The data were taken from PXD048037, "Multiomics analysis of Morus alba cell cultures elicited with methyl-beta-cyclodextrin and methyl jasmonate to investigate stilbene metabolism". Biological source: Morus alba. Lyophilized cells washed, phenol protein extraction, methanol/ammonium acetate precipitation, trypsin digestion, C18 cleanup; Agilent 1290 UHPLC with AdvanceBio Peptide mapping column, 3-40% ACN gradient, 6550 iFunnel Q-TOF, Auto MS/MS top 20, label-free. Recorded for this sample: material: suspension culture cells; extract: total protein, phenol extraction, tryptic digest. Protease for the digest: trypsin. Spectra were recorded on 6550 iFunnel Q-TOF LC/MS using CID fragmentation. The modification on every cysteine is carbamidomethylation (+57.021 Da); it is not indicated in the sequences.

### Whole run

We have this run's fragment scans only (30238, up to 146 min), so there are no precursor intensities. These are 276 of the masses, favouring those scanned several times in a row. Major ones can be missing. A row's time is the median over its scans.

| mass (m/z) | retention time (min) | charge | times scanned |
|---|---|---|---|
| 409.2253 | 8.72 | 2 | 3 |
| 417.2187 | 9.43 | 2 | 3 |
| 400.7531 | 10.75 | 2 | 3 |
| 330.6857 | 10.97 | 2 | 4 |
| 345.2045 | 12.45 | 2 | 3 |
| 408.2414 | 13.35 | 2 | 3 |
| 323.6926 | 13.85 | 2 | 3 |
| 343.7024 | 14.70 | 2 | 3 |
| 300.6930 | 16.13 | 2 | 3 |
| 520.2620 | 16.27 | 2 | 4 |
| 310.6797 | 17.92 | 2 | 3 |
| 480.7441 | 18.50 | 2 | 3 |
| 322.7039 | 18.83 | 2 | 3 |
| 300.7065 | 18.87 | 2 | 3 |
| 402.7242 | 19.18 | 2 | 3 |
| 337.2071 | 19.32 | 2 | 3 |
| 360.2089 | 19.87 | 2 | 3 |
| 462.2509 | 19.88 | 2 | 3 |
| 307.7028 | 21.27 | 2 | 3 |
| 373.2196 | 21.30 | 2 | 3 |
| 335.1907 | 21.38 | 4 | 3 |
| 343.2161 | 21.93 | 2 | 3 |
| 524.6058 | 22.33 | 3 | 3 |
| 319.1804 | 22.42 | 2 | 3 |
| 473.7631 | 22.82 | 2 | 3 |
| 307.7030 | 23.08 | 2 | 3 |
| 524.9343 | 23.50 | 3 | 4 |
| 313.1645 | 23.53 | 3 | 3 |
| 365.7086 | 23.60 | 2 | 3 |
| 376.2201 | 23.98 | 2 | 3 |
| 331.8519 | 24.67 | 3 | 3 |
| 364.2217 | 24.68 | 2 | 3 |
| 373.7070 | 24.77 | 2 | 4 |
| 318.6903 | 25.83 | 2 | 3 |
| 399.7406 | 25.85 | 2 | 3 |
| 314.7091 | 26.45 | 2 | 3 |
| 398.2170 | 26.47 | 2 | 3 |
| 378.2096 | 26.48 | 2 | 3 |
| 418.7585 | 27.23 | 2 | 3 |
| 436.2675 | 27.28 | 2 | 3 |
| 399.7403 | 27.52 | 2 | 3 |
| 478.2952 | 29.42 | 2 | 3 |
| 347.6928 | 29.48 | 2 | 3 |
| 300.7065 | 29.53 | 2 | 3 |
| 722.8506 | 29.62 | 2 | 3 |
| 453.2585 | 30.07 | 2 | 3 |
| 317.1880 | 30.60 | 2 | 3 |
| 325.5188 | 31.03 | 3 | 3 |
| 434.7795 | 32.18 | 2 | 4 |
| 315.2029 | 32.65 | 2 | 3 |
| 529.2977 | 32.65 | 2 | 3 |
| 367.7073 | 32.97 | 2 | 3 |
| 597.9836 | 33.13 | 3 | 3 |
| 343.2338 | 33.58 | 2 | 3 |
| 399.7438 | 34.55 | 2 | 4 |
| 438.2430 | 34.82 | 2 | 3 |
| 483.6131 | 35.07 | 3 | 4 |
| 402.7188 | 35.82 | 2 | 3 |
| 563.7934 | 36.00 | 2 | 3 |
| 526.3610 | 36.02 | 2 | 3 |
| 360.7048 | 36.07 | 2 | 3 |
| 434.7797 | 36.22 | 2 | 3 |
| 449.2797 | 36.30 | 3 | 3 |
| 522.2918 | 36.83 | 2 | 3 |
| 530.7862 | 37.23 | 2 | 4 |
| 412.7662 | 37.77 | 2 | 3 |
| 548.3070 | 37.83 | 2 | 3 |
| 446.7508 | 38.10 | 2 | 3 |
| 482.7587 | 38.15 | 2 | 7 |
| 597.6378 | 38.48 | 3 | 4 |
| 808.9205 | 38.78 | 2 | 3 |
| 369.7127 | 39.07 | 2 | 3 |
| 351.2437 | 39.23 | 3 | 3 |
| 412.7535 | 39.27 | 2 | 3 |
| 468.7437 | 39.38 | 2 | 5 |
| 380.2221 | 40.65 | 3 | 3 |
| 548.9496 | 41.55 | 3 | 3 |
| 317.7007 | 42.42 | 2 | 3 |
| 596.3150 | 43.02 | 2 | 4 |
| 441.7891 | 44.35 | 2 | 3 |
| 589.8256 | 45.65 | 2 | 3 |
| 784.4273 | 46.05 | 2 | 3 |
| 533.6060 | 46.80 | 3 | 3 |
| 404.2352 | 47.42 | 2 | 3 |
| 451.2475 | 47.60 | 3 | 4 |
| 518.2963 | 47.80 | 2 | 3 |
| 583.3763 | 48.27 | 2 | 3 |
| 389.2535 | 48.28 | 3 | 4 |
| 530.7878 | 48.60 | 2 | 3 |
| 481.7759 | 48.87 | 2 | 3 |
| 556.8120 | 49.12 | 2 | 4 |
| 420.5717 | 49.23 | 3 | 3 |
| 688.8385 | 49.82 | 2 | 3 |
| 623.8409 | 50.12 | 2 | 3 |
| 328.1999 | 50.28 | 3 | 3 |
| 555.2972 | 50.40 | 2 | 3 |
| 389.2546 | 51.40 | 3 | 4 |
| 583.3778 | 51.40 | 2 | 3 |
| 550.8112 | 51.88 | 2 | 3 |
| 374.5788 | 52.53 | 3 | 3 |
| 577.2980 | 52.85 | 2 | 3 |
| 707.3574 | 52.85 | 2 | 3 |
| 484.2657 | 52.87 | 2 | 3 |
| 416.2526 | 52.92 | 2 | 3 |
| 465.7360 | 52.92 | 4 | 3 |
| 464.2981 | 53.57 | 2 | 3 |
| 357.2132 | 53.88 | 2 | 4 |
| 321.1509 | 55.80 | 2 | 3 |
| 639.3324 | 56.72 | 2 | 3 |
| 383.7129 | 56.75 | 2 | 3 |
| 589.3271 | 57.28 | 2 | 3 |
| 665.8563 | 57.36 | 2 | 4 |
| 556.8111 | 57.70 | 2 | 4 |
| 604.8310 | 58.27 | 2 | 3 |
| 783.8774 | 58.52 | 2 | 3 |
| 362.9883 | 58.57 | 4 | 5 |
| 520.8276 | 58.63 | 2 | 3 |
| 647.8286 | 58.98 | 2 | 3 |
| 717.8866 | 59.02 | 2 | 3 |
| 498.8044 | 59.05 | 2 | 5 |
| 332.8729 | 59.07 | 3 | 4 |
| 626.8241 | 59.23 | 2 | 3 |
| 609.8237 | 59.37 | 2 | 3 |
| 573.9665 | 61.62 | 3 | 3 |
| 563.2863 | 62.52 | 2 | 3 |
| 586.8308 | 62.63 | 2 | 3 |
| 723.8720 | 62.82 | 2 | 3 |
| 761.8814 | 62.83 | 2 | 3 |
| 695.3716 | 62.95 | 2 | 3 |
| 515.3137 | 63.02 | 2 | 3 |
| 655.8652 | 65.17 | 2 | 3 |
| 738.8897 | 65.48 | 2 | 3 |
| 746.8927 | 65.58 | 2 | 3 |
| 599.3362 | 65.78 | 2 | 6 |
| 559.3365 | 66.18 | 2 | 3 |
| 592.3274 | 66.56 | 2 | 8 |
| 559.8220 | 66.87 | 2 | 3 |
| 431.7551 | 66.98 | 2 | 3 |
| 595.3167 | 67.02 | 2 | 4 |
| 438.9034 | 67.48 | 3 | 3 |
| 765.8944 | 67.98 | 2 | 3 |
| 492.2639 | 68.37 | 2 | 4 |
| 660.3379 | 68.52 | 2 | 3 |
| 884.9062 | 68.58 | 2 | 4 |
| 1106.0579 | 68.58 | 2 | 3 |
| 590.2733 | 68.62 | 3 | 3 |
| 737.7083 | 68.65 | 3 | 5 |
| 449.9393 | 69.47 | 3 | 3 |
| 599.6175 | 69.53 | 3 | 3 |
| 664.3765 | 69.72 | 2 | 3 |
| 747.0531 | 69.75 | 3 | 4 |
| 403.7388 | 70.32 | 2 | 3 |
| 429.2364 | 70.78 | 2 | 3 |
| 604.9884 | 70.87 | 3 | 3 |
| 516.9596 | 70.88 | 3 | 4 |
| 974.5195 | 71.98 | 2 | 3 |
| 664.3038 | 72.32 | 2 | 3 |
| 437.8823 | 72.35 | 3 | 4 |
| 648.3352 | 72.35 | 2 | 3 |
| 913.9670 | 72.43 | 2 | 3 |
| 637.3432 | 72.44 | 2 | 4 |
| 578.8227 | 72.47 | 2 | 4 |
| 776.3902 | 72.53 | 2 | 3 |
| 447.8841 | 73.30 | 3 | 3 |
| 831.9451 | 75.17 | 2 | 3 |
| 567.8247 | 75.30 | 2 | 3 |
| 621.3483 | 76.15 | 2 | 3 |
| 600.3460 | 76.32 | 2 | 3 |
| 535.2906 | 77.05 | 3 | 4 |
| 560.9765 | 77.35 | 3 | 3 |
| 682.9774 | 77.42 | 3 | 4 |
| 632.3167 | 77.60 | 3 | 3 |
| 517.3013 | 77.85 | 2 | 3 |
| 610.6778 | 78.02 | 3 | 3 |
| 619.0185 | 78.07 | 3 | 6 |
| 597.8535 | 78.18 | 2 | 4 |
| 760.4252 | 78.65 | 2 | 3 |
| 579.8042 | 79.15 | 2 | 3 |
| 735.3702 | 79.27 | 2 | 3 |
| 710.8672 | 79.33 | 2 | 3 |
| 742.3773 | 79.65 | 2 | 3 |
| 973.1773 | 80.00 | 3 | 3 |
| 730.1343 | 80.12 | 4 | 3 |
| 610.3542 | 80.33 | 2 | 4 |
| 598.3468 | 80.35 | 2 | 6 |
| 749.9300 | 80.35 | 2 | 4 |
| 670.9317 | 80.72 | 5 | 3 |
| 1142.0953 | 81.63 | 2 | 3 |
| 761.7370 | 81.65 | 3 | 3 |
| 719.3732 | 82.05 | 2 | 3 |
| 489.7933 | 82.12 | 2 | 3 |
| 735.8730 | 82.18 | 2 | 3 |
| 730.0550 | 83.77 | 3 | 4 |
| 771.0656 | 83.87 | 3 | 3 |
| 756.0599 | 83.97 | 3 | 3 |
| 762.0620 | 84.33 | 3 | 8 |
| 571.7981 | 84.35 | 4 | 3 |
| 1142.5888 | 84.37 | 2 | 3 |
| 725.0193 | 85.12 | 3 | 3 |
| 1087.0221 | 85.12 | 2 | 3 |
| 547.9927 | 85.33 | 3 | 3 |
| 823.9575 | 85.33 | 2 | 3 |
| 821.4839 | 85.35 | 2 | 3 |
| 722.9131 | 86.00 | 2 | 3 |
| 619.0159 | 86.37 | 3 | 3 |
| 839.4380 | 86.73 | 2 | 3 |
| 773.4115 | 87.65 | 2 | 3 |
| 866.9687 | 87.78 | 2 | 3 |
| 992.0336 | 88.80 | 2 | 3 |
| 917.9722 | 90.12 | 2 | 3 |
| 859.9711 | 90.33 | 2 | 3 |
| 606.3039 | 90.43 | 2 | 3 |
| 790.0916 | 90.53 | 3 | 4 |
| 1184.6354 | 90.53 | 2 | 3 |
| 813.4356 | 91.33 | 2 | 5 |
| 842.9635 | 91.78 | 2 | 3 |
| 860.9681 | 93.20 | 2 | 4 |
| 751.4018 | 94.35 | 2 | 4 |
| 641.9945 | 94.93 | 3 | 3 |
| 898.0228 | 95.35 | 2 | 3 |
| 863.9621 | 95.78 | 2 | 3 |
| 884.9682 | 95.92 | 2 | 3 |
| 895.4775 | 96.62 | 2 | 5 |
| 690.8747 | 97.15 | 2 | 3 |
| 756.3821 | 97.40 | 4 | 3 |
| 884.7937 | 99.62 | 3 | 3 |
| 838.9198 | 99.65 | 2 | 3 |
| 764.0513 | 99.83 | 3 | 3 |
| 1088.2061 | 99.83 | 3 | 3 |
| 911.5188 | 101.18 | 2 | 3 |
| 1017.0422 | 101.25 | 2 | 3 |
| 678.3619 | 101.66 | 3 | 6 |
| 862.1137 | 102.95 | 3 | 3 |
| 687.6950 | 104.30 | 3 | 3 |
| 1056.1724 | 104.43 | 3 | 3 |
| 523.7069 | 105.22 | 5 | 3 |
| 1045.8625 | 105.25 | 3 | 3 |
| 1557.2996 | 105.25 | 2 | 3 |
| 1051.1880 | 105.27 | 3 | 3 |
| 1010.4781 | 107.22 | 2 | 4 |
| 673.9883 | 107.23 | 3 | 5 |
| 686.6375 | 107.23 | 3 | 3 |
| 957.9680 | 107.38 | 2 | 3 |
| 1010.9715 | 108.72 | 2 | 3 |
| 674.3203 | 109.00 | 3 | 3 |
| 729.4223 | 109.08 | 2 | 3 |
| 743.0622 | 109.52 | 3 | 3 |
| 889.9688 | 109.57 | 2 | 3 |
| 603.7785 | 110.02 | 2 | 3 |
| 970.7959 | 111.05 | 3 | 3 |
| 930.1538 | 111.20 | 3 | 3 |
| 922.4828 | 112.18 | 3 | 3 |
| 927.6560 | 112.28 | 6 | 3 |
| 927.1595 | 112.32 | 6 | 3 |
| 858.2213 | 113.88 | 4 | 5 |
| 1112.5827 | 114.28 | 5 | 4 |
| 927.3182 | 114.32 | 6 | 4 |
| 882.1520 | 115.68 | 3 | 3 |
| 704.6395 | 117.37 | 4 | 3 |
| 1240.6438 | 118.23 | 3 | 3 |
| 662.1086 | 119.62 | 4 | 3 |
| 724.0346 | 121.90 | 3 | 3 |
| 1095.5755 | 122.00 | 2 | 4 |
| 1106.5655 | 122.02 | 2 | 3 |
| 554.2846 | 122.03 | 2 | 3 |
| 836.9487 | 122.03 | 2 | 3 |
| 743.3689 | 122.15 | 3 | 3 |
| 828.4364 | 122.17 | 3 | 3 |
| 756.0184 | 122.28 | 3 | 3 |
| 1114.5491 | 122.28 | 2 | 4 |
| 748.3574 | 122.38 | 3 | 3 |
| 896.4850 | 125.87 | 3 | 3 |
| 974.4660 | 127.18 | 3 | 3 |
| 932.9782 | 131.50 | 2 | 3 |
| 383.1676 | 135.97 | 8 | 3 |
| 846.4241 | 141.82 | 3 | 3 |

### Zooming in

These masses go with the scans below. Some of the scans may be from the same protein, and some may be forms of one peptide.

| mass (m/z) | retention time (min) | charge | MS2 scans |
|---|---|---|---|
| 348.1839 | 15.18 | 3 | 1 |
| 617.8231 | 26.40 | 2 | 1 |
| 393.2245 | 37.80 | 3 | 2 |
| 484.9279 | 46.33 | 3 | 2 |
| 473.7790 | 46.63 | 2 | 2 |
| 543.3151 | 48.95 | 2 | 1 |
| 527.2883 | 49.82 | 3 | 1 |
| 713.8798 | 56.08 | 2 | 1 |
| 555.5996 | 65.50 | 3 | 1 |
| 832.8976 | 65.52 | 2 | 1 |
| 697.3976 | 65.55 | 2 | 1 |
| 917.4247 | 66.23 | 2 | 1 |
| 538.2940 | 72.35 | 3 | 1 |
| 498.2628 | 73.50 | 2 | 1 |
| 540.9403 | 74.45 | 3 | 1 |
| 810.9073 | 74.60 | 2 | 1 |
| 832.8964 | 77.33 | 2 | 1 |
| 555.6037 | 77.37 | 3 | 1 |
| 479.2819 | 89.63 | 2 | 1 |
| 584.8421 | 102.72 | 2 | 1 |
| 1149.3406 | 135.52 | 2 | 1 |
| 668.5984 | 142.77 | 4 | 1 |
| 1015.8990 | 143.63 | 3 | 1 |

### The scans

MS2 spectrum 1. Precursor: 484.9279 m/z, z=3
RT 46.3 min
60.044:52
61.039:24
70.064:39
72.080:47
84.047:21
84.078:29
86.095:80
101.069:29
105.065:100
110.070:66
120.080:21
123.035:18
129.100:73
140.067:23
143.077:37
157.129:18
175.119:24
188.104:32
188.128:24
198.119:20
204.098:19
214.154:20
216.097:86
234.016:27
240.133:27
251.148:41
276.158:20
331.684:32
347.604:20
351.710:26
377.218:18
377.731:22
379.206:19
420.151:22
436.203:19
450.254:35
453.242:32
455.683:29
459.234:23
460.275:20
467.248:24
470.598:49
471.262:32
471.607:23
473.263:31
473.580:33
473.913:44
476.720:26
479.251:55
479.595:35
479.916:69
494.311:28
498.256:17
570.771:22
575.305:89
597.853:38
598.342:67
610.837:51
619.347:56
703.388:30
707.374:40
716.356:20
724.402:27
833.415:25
Assignments: no assignments
Leading candidate: no reliable match

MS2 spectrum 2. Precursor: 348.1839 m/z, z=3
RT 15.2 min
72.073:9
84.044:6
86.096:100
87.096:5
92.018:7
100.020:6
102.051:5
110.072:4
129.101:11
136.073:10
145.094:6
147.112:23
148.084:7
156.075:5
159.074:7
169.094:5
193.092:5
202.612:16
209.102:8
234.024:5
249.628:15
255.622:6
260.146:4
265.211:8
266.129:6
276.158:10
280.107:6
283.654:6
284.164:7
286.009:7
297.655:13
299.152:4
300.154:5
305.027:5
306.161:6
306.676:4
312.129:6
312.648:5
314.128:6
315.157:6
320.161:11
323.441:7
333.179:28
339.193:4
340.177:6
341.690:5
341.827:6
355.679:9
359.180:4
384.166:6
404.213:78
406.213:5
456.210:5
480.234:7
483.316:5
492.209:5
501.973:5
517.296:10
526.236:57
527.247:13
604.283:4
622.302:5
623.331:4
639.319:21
Assignments:
* 147.112 = y1 +K
* 276.158 = y2 +E
* 333.179 = y3 +G
* 404.213 = y4 +A
* 202.612 = y4++
* 517.296 = y5 +I
* 209.102 = b2 +AH
* 266.129 = b3 +G
* 526.236 = b5 +PY
* 639.319 = b6 +I
* 320.161 = b6++
* 355.679 = b7++ +A
* 129.101 = y1-H2O
* 84.044 = E-H2O immonium
* 86.096 = L/I immonium
* 110.072 = H immonium
* 136.073 = Y immonium
Leading candidate: AHGPYIAGEK, firm, 99%

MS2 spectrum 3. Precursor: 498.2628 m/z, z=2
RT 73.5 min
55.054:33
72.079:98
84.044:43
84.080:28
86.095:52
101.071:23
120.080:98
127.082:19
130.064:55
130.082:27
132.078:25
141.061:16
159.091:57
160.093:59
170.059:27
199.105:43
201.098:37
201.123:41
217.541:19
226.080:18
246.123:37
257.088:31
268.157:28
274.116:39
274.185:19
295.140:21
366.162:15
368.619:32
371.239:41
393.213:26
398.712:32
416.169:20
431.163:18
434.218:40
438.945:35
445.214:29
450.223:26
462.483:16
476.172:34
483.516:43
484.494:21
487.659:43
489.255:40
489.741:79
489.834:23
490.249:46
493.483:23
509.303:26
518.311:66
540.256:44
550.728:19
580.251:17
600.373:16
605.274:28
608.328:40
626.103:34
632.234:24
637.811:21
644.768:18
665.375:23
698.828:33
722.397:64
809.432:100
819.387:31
Assignments:
* 274.185 = y2 +VR
* 371.239 = y3 +P
* 518.311 = y4 +F
* 665.375 = y5 +F
* 722.397 = y6 +G
* 809.432 = y7 +S
* 274.116 = b2 +WS
* 246.123 = a2
* 489.255 = precursor-H2O++
* 489.741 = precursor-NH3++
* 72.079 = V immonium
* 120.080 = F immonium
* 159.091 = W immonium
Leading candidate: WSGFFPVR, good, 90%

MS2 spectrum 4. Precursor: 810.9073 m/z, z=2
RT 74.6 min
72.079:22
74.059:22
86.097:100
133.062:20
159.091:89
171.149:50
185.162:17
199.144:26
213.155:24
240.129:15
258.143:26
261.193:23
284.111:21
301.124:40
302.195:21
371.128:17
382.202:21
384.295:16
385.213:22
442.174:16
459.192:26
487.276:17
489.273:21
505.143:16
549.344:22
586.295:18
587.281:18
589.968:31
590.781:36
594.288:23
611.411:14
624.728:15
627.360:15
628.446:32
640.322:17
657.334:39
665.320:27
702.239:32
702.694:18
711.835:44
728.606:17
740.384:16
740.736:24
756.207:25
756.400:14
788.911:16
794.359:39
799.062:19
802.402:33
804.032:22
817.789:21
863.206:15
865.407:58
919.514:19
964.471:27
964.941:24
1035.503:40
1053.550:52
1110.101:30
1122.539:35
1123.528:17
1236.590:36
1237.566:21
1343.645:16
Assignments:
* 594.288 = y6
* 665.320 = y7 +A
* 794.359 = y8 +E
* 865.407 = y9 +A
* 964.471 = y10 +V
* 1035.503 = y11 +A
* 1122.539 = y12 +S
* 1236.590 = y13 +N
* 711.835 = y14++ +W
* 199.144 = b2 +VV
* 586.295 = b5 +WNS
* 657.334 = b6 +A
* 756.400 = b7 +V
* 171.149 = a2
* 258.143 = int(SAV)
* 72.079 = V immonium
* 159.091 = W immonium
Leading candidate: VVWNSAVAEAFGEGGK, firm, 99%

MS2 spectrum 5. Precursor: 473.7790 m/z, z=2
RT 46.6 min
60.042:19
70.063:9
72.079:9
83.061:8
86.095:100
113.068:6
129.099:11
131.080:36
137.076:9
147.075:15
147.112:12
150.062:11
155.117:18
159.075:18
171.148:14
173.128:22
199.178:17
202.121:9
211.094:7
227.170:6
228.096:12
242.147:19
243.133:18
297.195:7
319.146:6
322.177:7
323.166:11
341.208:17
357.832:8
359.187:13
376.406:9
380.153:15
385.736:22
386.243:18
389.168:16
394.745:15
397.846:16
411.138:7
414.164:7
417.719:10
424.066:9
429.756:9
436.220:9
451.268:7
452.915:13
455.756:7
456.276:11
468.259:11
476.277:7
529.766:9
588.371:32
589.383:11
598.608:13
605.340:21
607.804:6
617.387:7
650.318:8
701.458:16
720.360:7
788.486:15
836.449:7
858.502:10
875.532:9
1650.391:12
Assignments:
* 147.112 = y1 +K
* 588.371 = y5
* 701.458 = y6 +L
* 788.486 = y7 +S
* 394.745 = y7++
* 875.532 = y8 +S
* 159.075 = b2 +AS
* 359.187 = b4 +SL
* 385.736 = y7-H2O++
* 858.502 = y8-NH3
* 429.756 = y8-NH3++
* 228.096 = b3-H2O
* 131.080 = a2
* 86.095 = L/I immonium
Leading candidate: ASSLINLTK, good, 90%

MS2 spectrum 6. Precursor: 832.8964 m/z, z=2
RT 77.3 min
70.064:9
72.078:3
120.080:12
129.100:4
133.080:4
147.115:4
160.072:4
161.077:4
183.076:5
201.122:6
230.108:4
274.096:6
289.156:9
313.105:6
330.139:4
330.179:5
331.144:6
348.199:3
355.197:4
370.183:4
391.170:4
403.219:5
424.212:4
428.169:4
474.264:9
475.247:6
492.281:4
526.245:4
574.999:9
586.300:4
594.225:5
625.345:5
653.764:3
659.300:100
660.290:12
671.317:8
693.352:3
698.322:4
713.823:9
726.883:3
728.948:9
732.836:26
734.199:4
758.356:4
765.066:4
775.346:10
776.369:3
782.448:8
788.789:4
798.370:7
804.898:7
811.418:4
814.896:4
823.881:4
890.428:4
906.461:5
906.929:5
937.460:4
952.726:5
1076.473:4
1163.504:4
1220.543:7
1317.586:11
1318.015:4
Assignments:
* 475.247 = y3 +WNR
* 890.428 = y8
* 1076.473 = y10 +GE
* 1163.504 = y11 +S
* 1220.543 = y12 +G
* 1317.586 = y13 +P
* 659.300 = y13++
* 732.836 = y14++ +F
* 201.122 = b2 +LS
* 330.179 = b3-H2O
* 823.881 = precursor-H2O++
* 70.064 = P immonium
* 120.080 = F immonium
Leading candidate: LSFPGSGEGPGGFWNR, good, 90%

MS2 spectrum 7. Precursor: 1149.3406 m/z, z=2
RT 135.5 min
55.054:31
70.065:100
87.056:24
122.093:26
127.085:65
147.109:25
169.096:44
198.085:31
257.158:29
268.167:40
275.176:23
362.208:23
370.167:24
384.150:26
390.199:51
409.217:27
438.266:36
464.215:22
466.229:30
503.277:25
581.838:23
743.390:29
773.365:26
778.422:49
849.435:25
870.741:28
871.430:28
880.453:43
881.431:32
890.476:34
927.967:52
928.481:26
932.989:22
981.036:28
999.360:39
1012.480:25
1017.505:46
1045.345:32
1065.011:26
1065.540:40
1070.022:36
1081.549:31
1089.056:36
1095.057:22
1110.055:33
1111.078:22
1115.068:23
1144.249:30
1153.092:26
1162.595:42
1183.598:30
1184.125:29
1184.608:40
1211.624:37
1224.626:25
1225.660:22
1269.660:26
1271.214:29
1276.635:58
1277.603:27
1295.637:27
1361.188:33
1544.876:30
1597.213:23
Assignments: no assignments
Leading candidate: no confident match

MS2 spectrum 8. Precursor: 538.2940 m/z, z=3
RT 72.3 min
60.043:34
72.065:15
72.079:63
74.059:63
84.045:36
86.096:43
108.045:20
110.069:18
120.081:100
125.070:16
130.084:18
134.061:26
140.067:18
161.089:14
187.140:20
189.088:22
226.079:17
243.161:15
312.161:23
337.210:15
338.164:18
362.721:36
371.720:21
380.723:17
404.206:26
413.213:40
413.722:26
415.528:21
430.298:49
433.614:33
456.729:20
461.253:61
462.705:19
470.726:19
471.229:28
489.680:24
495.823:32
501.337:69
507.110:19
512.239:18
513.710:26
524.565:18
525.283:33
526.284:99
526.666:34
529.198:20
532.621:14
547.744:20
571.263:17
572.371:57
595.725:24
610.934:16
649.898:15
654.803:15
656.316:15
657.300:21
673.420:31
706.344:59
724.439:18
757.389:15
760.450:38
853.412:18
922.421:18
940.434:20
Assignments:
* 74.059 = y1++ +K
* 187.140 = y3++ +LL
* 430.298 = y4 +G
* 501.337 = y5 +A
* 572.371 = y6 +A
* 673.420 = y7 +T
* 337.210 = y7++
* 760.450 = y8 +S
* 380.723 = y8++
* 757.389 = y15++
* 706.344 = b7
* 853.412 = b8 +F
* 940.434 = b9 +S
* 470.726 = b9++
* 130.084 = y1-NH3
* 371.720 = y8-H2O++
* 922.421 = b9-H2O
* 512.239 = b10-H2O++
* 532.621 = precursor-NH3+++
* 60.043 = S immonium
* 72.079 = V immonium
* 86.096 = L/I immonium
* 110.069 = H immonium
* 120.081 = F immonium
Leading candidate: VPHLGSDFSTAAGLLK, firm, 99%

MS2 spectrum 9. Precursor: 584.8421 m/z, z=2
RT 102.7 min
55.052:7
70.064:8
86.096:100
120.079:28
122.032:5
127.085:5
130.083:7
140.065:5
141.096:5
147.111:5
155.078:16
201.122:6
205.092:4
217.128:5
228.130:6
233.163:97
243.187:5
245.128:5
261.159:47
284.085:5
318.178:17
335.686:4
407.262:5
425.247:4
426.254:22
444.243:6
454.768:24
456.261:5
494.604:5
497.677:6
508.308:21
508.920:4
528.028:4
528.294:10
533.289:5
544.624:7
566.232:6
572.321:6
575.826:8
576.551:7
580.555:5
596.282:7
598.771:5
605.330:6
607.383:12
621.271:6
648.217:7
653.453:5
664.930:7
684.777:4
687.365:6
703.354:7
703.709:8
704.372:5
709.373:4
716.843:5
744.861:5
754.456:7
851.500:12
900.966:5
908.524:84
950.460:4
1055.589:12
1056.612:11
Assignments:
* 147.111 = y1 +K
* 407.262 = y3 +FL
* 508.308 = y4 +T
* 607.383 = y5 +V
* 754.456 = y6 +F
* 851.500 = y7 +P
* 426.254 = y7++
* 908.524 = y8 +G
* 454.768 = y8++
* 1055.589 = y9 +F
* 528.294 = y9++
* 261.159 = b2 +LF
* 318.178 = b3 +G
* 233.163 = a2
* 575.826 = precursor-H2O++
* 201.122 = int(VT)
* 245.128 = int(PF)
* 70.064 = P immonium
* 86.096 = L/I immonium
* 120.079 = F immonium
Leading candidate: LFGPFVTFLK, firm, 99%

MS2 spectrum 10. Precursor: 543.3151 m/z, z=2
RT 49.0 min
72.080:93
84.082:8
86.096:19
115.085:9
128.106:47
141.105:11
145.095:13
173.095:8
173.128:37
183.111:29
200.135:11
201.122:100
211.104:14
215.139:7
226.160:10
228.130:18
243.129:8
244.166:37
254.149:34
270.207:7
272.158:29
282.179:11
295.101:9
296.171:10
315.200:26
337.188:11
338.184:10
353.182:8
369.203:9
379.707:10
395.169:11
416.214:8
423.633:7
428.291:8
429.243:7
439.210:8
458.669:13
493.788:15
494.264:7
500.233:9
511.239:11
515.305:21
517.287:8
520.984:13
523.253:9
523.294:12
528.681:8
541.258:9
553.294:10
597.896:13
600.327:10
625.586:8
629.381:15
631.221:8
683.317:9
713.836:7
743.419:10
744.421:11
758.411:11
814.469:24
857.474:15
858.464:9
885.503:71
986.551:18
Assignments:
* 244.166 = y2 +PK
* 315.200 = y3 +A
* 428.291 = y4 +L
* 743.419 = y7 +DLS
* 814.469 = y8 +A
* 885.503 = y9 +A
* 986.551 = y10 +T
* 493.788 = y10++
* 201.122 = b2 +VT
* 272.158 = b3 +A
* 183.111 = b2-H2O
* 254.149 = b3-H2O
* 553.294 = b6-H2O
* 173.128 = a2
* 282.179 = int(LAP)
* 72.080 = V immonium
* 84.082 = K-NH3 immonium
* 86.096 = L/I immonium
Leading candidate: VTAADLSLAPK, firm, 99%

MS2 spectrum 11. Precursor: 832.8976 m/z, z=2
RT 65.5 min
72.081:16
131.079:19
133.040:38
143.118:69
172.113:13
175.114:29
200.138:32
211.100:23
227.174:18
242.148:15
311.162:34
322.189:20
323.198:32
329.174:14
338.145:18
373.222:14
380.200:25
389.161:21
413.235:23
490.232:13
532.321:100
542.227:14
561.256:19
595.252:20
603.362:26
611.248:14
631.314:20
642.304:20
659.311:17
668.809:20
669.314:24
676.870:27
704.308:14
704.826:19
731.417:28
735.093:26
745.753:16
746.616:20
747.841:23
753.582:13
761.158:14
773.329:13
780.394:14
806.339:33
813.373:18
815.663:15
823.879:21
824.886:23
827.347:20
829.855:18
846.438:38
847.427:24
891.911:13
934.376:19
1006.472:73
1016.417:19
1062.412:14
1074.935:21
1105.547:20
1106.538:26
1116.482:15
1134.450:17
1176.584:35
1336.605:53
Assignments:
* 322.189 = y2 +FR
* 532.321 = y4 +PI
* 603.362 = y5 +A
* 731.417 = y7 +GA
* 846.438 = y8 +D
* 1006.472 = y9 +C
* 1105.547 = y10 +V
* 1176.584 = y11 +A
* 1336.605 = y12 +C
* 668.809 = y12++
* 747.841 = y14++ +SA
* 659.311 = b7
* 934.376 = b9 +CD
* 143.118 = a2
* 823.879 = precursor-H2O++
* 72.081 = V immonium
* 669.314 = y12++ 13C
Leading candidate: GISACAVCDGAAPIFR, firm, 99%

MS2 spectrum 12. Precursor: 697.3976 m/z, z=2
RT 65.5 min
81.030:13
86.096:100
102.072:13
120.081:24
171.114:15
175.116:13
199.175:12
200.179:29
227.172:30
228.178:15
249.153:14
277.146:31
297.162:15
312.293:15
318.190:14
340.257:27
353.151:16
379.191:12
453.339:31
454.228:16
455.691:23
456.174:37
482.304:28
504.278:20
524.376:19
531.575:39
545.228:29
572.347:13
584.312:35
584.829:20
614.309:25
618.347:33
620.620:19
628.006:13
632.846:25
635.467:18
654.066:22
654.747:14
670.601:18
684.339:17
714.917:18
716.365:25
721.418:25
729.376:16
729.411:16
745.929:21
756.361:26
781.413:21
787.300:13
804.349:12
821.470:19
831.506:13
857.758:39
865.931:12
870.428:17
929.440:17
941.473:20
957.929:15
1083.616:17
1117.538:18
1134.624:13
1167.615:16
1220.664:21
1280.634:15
Assignments:
* 175.116 = y1 +R
* 482.304 = y4 +PPL
* 756.361 = y6 +NC
* 870.428 = y7 +N
* 941.473 = y8 +A
* 1167.615 = y10 +II
* 584.312 = y10++
* 227.172 = b2 +LI
* 340.257 = b3 +I
* 453.339 = b4 +I
* 524.376 = b5 +A
* 199.175 = a2
* 86.096 = L/I immonium
Leading candidate: LIIIANNCPPLR, good, 90%

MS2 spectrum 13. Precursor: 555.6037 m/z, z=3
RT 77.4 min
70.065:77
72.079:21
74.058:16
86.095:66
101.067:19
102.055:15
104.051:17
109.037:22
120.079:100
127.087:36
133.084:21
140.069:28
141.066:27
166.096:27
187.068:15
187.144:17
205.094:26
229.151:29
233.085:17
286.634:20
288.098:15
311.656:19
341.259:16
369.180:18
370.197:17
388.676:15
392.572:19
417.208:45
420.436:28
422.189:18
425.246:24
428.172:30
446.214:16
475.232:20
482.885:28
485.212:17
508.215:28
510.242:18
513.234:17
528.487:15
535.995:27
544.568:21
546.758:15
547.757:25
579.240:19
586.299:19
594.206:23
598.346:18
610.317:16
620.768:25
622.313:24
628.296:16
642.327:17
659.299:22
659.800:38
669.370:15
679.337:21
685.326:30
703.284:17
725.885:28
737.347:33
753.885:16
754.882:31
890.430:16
Assignments:
* 475.232 = y3 +WNR
* 622.313 = y4 +F
* 311.656 = y4++
* 679.337 = y5 +G
* 417.208 = y7++ +PG
* 890.430 = y8 +G
* 510.242 = y9++ +E
* 659.299 = y13++
* 70.065 = P immonium
* 86.095 = L/I immonium
* 102.055 = E immonium
* 120.079 = F immonium
Leading candidate: LSFPGSGEGPGGFWNR, good, 90%

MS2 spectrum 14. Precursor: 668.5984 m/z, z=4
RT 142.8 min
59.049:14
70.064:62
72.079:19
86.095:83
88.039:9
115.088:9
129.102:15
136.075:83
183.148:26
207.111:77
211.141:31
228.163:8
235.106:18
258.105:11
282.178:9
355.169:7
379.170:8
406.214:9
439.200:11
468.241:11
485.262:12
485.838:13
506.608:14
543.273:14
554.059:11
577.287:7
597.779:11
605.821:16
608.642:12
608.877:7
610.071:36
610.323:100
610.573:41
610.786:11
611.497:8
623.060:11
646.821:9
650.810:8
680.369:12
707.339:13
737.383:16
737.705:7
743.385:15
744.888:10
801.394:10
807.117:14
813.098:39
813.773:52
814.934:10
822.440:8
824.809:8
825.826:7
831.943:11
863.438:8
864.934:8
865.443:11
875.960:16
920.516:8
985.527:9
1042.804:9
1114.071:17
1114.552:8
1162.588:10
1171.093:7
Assignments: no assignments
Leading candidate: no reliable match

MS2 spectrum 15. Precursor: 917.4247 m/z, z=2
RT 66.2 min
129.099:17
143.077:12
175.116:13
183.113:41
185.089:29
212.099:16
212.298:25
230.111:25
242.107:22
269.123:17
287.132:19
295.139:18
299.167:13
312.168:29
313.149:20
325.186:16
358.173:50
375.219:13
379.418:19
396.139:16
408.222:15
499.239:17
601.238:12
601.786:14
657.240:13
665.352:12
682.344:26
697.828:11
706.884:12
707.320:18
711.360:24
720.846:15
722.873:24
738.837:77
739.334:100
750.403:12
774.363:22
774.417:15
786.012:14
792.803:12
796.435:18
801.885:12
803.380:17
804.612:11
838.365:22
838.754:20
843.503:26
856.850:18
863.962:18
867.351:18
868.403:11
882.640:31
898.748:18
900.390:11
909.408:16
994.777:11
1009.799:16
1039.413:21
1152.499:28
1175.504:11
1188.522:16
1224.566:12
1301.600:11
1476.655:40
Assignments:
* 175.116 = y1 +R
* 707.320 = y5
* 867.351 = y6 +C
* 1039.413 = y8 +GD
* 1152.499 = y9 +L
* 1476.655 = y12 +PNL
* 738.837 = y12++
* 774.363 = y13++ +A
* 838.365 = y15++ +AG
* 230.111 = b3 +SAA
* 287.132 = b4 +G
* 358.173 = b5 +A
* 682.344 = b8 +PNL
* 1224.566 = b13
* 212.099 = b3-H2O
* 269.123 = b4-H2O
* 325.186 = int(PNL)
* 739.334 = y12++ 13C
Leading candidate: SAAGAPNLLGDCPFCQR, firm, 99%

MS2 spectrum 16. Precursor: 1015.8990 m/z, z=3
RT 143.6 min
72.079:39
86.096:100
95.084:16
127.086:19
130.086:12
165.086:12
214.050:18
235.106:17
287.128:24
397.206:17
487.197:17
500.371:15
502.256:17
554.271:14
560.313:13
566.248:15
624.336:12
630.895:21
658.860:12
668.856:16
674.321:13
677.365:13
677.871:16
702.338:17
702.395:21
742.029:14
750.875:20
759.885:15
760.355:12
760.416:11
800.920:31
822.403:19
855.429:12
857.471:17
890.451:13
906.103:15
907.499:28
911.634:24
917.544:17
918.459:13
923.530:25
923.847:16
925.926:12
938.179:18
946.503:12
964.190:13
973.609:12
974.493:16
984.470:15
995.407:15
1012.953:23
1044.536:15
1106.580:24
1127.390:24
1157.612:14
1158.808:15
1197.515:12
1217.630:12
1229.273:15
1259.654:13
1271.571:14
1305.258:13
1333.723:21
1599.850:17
Assignments:
* 907.499 = y7
* 1106.580 = y9 +QA
* 1333.723 = y11 +VQ
* 235.106 = b2 +AY
* 702.338 = b7
* 1044.536 = b10 +QLT
* 1157.612 = b11 +I
* 1599.850 = b15
* 130.086 = y1-NH3
* 890.451 = y7-NH3
* 1217.630 = y10-NH3
* 658.860 = y11-NH3++
* 397.206 = int(PLAD)
* 72.079 = V immonium
* 86.096 = L/I immonium
Leading candidate: AYPLADAQLTITILDLVQQAANYK(carb)QLK, speculative, 20%; or AYPLADAQLTITILDLVQQAANYKQLK(carb), speculative, 20%

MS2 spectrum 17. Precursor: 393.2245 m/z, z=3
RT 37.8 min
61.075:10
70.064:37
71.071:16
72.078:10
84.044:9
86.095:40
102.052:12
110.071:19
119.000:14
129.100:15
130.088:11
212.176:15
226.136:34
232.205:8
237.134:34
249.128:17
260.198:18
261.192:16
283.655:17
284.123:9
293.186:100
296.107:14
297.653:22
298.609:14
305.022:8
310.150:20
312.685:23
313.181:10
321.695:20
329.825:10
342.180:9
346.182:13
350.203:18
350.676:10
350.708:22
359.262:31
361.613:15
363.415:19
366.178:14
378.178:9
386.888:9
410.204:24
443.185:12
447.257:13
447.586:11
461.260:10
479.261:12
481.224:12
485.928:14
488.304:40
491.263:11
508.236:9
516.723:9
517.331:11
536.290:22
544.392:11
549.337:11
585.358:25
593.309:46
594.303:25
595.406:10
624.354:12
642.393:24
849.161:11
Assignments:
* 260.198 = y2 +LK
* 359.262 = y3 +V
* 488.304 = y4 +E
* 585.358 = y5 +P
* 293.186 = y5++
* 642.393 = y6 +G
* 321.695 = y6++
* 350.203 = y7++ +G
* 237.134 = b2 +VH
* 366.178 = b3 +E
* 479.261 = b4 +L
* 536.290 = b5 +G
* 593.309 = b6 +G
* 410.204 = b8++ +PE
* 130.088 = y1-NH3
* 312.685 = y6-H2O++
* 313.181 = y6-NH3++
* 284.123 = int(GPE)
* 70.064 = P immonium
* 72.078 = V immonium
* 84.044 = E-H2O immonium
* 86.095 = L/I immonium
* 110.071 = H immonium
Leading candidate: VHELGGPEVLK, firm, 99%

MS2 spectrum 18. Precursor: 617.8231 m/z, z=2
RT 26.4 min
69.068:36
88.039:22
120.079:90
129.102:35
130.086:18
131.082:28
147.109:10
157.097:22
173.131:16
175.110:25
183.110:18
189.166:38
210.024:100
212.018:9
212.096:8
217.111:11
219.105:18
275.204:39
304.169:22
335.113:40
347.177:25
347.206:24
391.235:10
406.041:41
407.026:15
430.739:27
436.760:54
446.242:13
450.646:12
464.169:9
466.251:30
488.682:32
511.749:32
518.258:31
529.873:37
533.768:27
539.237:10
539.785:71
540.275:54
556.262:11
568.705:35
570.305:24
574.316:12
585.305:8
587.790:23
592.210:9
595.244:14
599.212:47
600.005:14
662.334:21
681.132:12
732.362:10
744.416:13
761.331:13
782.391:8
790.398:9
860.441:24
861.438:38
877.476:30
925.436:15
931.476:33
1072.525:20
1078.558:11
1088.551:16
Assignments:
* 275.204 = y2 +KK
* 860.441 = y8
* 931.476 = y9 +A
* 466.251 = y9++
* 1078.558 = y10 +F
* 539.785 = y10++
* 157.097 = b2 +GV
* 304.169 = b3 +F
* 446.242 = b5 +AA
* 1088.551 = b11
* 130.086 = y1-NH3
* 129.102 = a2
* 88.039 = D immonium
* 120.079 = F immonium
Leading candidate: GVFAAGDVQDKK, firm, 98%

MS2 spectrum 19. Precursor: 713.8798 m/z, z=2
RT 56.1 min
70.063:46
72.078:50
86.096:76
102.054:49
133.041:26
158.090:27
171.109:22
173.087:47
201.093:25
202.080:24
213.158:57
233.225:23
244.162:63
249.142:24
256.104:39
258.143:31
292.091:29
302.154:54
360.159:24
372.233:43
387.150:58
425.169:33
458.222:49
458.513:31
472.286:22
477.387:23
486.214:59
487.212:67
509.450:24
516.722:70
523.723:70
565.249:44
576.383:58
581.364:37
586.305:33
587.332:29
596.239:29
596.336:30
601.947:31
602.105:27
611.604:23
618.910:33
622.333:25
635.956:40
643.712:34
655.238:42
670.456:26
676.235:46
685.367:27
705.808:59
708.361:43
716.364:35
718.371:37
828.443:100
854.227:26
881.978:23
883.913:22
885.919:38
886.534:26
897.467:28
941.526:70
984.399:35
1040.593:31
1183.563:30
Assignments:
* 244.162 = y2 +PK
* 586.305 = y5 +DVQ
* 828.443 = y7 +LE
* 941.526 = y8 +I
* 1040.593 = y9 +V
* 387.150 = b4
* 486.214 = b5 +V
* 1183.563 = b11
* 458.222 = a5
* 70.063 = P immonium
* 72.078 = V immonium
* 86.096 = L/I immonium
* 102.054 = E immonium
Leading candidate: AEGEVILEDVQPK, good, 90%

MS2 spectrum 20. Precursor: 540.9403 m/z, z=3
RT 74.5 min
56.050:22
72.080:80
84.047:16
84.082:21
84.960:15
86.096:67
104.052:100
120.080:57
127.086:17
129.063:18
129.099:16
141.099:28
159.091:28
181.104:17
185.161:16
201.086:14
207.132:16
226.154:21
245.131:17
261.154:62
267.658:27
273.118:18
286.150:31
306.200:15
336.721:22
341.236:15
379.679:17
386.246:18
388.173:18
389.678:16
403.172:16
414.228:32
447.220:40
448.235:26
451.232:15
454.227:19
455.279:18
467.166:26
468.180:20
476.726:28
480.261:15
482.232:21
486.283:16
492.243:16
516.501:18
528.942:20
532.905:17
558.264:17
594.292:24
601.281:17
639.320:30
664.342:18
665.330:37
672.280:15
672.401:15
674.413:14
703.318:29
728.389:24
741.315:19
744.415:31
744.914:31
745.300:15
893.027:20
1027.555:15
Assignments:
* 261.154 = y3 +GGK
* 447.220 = y5 +GE
* 594.292 = y6 +F
* 665.330 = y7 +A
* 703.318 = y14-NH3++
* 482.232 = b4-NH3
* 639.320 = b6-H2O
* 273.118 = int(NSA)
* 72.080 = V immonium
* 84.082 = K-NH3 immonium
* 120.080 = F immonium
* 159.091 = W immonium
Leading candidate: VVWNSAVAEAFGEGGK, good, 90%

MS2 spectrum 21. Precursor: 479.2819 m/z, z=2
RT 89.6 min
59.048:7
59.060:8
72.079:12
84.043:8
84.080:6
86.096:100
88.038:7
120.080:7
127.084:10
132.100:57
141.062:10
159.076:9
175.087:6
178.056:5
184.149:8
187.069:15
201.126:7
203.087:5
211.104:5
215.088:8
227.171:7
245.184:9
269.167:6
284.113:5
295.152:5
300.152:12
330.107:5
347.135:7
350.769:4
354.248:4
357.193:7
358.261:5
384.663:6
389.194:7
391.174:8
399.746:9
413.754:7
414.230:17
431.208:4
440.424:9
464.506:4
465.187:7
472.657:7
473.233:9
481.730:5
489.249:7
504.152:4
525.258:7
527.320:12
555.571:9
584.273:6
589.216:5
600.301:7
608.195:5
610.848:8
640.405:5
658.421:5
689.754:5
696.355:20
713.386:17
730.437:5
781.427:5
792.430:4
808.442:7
Assignments:
* 132.100 = y1 +I
* 245.184 = y2 +L
* 358.261 = y3 +L
* 658.421 = y5 +EK(carb)
* 187.069 = b2 +DA
* 300.152 = b3 +I
* 600.301 = b5 +EK(carb)
* 713.386 = b6 +L
* 357.193 = b6++
* 640.405 = y5-H2O
* 696.355 = b6-NH3
* 808.442 = b7-H2O
* 88.038 = a1
* 159.076 = a2
* 414.230 = int(IEK(carb))
* 84.043 = E-H2O immonium
* 86.096 = L/I immonium
Leading candidate: DAIEK(carb)LLI, good, 90%

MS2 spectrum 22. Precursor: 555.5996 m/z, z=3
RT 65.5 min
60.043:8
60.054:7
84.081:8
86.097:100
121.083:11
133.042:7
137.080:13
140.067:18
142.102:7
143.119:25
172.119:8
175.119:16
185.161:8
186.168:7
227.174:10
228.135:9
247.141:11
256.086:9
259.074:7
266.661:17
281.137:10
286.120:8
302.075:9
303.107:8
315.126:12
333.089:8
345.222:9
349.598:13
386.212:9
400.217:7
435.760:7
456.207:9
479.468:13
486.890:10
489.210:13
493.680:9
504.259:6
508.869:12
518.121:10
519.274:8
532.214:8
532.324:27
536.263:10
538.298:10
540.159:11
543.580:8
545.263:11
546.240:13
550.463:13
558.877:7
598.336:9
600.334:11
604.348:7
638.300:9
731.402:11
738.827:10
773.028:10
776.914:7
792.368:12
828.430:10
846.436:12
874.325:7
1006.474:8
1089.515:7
Same neutral mass as scan 11, at another charge and at about the same time. The peaks in common include that scan's y4, y8 and y9.
Assignments:
* 175.119 = y1 +R
* 532.324 = y4 +PIF
* 266.661 = y4++
* 846.436 = y8
* 1006.474 = y9 +C
* 489.210 = b5
* 828.430 = y8-H2O
* 738.827 = y14-H2O++
* 143.119 = a2
* 315.126 = int(DGAA)
* 86.097 = L/I immonium
* 133.042 = C(cam) immonium
Leading candidate: GISACAVCDGAAPIFR, good, 90%

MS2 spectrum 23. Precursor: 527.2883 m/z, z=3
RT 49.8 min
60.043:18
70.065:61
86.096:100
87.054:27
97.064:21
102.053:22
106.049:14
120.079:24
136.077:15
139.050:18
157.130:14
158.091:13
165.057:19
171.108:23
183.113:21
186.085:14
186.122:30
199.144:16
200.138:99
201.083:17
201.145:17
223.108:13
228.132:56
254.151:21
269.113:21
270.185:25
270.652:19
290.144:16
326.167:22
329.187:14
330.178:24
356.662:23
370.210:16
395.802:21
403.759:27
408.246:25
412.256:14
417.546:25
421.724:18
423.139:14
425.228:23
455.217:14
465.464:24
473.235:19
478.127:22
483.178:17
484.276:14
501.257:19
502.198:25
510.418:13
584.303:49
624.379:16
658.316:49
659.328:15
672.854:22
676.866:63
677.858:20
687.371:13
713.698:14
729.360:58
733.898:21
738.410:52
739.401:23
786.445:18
Assignments:
* 473.235 = y3 +YYK
* 658.316 = y5 +GQ
* 729.360 = y6 +A
* 421.724 = y7++ +L
* 584.303 = y10++ +PVE
* 676.866 = y12++ +GK
* 228.132 = b2 +NL
* 738.410 = b7
* 356.662 = y6-NH3++
* 87.054 = a1
* 200.138 = a2
* 158.091 = int(GQ-CO)
* 186.085 = int(GQ)
* 186.122 = int(GK)
* 326.167 = int(PVE)
* 70.065 = P immonium
* 86.096 = L/I immonium
* 102.053 = E immonium
* 136.077 = Y immonium
Leading candidate: NLGKPVELAGQYYK, good, 90%

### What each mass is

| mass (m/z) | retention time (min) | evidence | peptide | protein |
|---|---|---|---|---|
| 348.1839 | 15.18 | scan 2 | AHGPYIAGEK | Glutathione S-transferase (W9RCX8) |
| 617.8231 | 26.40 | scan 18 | GVFAAGDVQDKK | Thioredoxin reductase 2 (W9RKP0) |
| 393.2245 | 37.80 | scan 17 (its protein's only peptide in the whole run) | VHELGGPEVLK | Probable quinone oxidoreductase (W9RR87) (rests on one peptide) |
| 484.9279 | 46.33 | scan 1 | no label | - |
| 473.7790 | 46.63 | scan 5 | ASSLINLTK | YTH domain-containing family protein (W9QDD6) |
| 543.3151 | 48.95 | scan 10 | VTAADLSLAPK | Glutathione S-transferase (W9RCX8) |
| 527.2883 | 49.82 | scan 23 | NLGKPVELAGQYYK | Imidazole glycerol phosphate synthase hisHF (W9R2X5) |
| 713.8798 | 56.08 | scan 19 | AEGEVILEDVQPK | Coatomer subunit delta (W9SBM6) |
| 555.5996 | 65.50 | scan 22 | GISACAVCDGAAPIFR | Thioredoxin reductase 2 (W9RKP0) |
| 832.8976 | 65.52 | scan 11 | GISACAVCDGAAPIFR | Thioredoxin reductase 2 (W9RKP0) |
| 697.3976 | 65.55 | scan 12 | LIIIANNCPPLR | 60S ribosomal protein L30 (W9R537) |
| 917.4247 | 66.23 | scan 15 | SAAGAPNLLGDCPFCQR | Glutathione S-transferase (W9RCX8) |
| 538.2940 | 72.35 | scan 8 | VPHLGSDFSTAAGLLK | YTH domain-containing family protein (W9QDD6) |
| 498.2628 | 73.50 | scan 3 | WSGFFPVR | YTH domain-containing family protein (W9QDD6) |
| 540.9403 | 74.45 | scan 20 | VVWNSAVAEAFGEGGK | Thioredoxin reductase 2 (W9RKP0) |
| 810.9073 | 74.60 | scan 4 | VVWNSAVAEAFGEGGK | Thioredoxin reductase 2 (W9RKP0) |
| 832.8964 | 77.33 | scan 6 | LSFPGSGEGPGGFWNR | Thioredoxin reductase 2 (W9RKP0) |
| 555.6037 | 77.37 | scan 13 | LSFPGSGEGPGGFWNR | Thioredoxin reductase 2 (W9RKP0) |
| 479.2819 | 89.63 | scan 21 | DAIEK(carb)LLI | NHP2-like protein 1 (W9QUF8) |
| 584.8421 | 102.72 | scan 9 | LFGPFVTFLK | Glutathione S-transferase (W9RCX8) |
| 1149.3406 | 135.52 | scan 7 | no label | - |
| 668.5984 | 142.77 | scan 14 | no label | - |
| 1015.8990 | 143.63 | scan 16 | AYPLADAQLTITILDLVQQAANYK(carb)QLK (only a guess) | NHP2-like protein 1 (W9QUF8), if the peptide is right |

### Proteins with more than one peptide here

- Scans 2, 9, 10 and 15: 4 peptides of Glutathione S-transferase (L484_025426, W9RCX8, Morus notabilis). These scans cover residues 9-25, 102-111 and 136-156 of its 242 residues.
- Scans 3, 5 and 8: 3 peptides of YTH domain-containing family protein (L484_018461, W9QDD6, Morus notabilis). These scans cover residues 220-235, 416-423 and 533-541 of its 549 residues.
- Scans 4, 6, 11, 13, 18, 20 and 22: 4 peptides of Thioredoxin reductase 2 (L484_007054, W9RKP0, Morus notabilis). These scans cover residues 176-207, 251-266 and 328-339 of its 372 residues.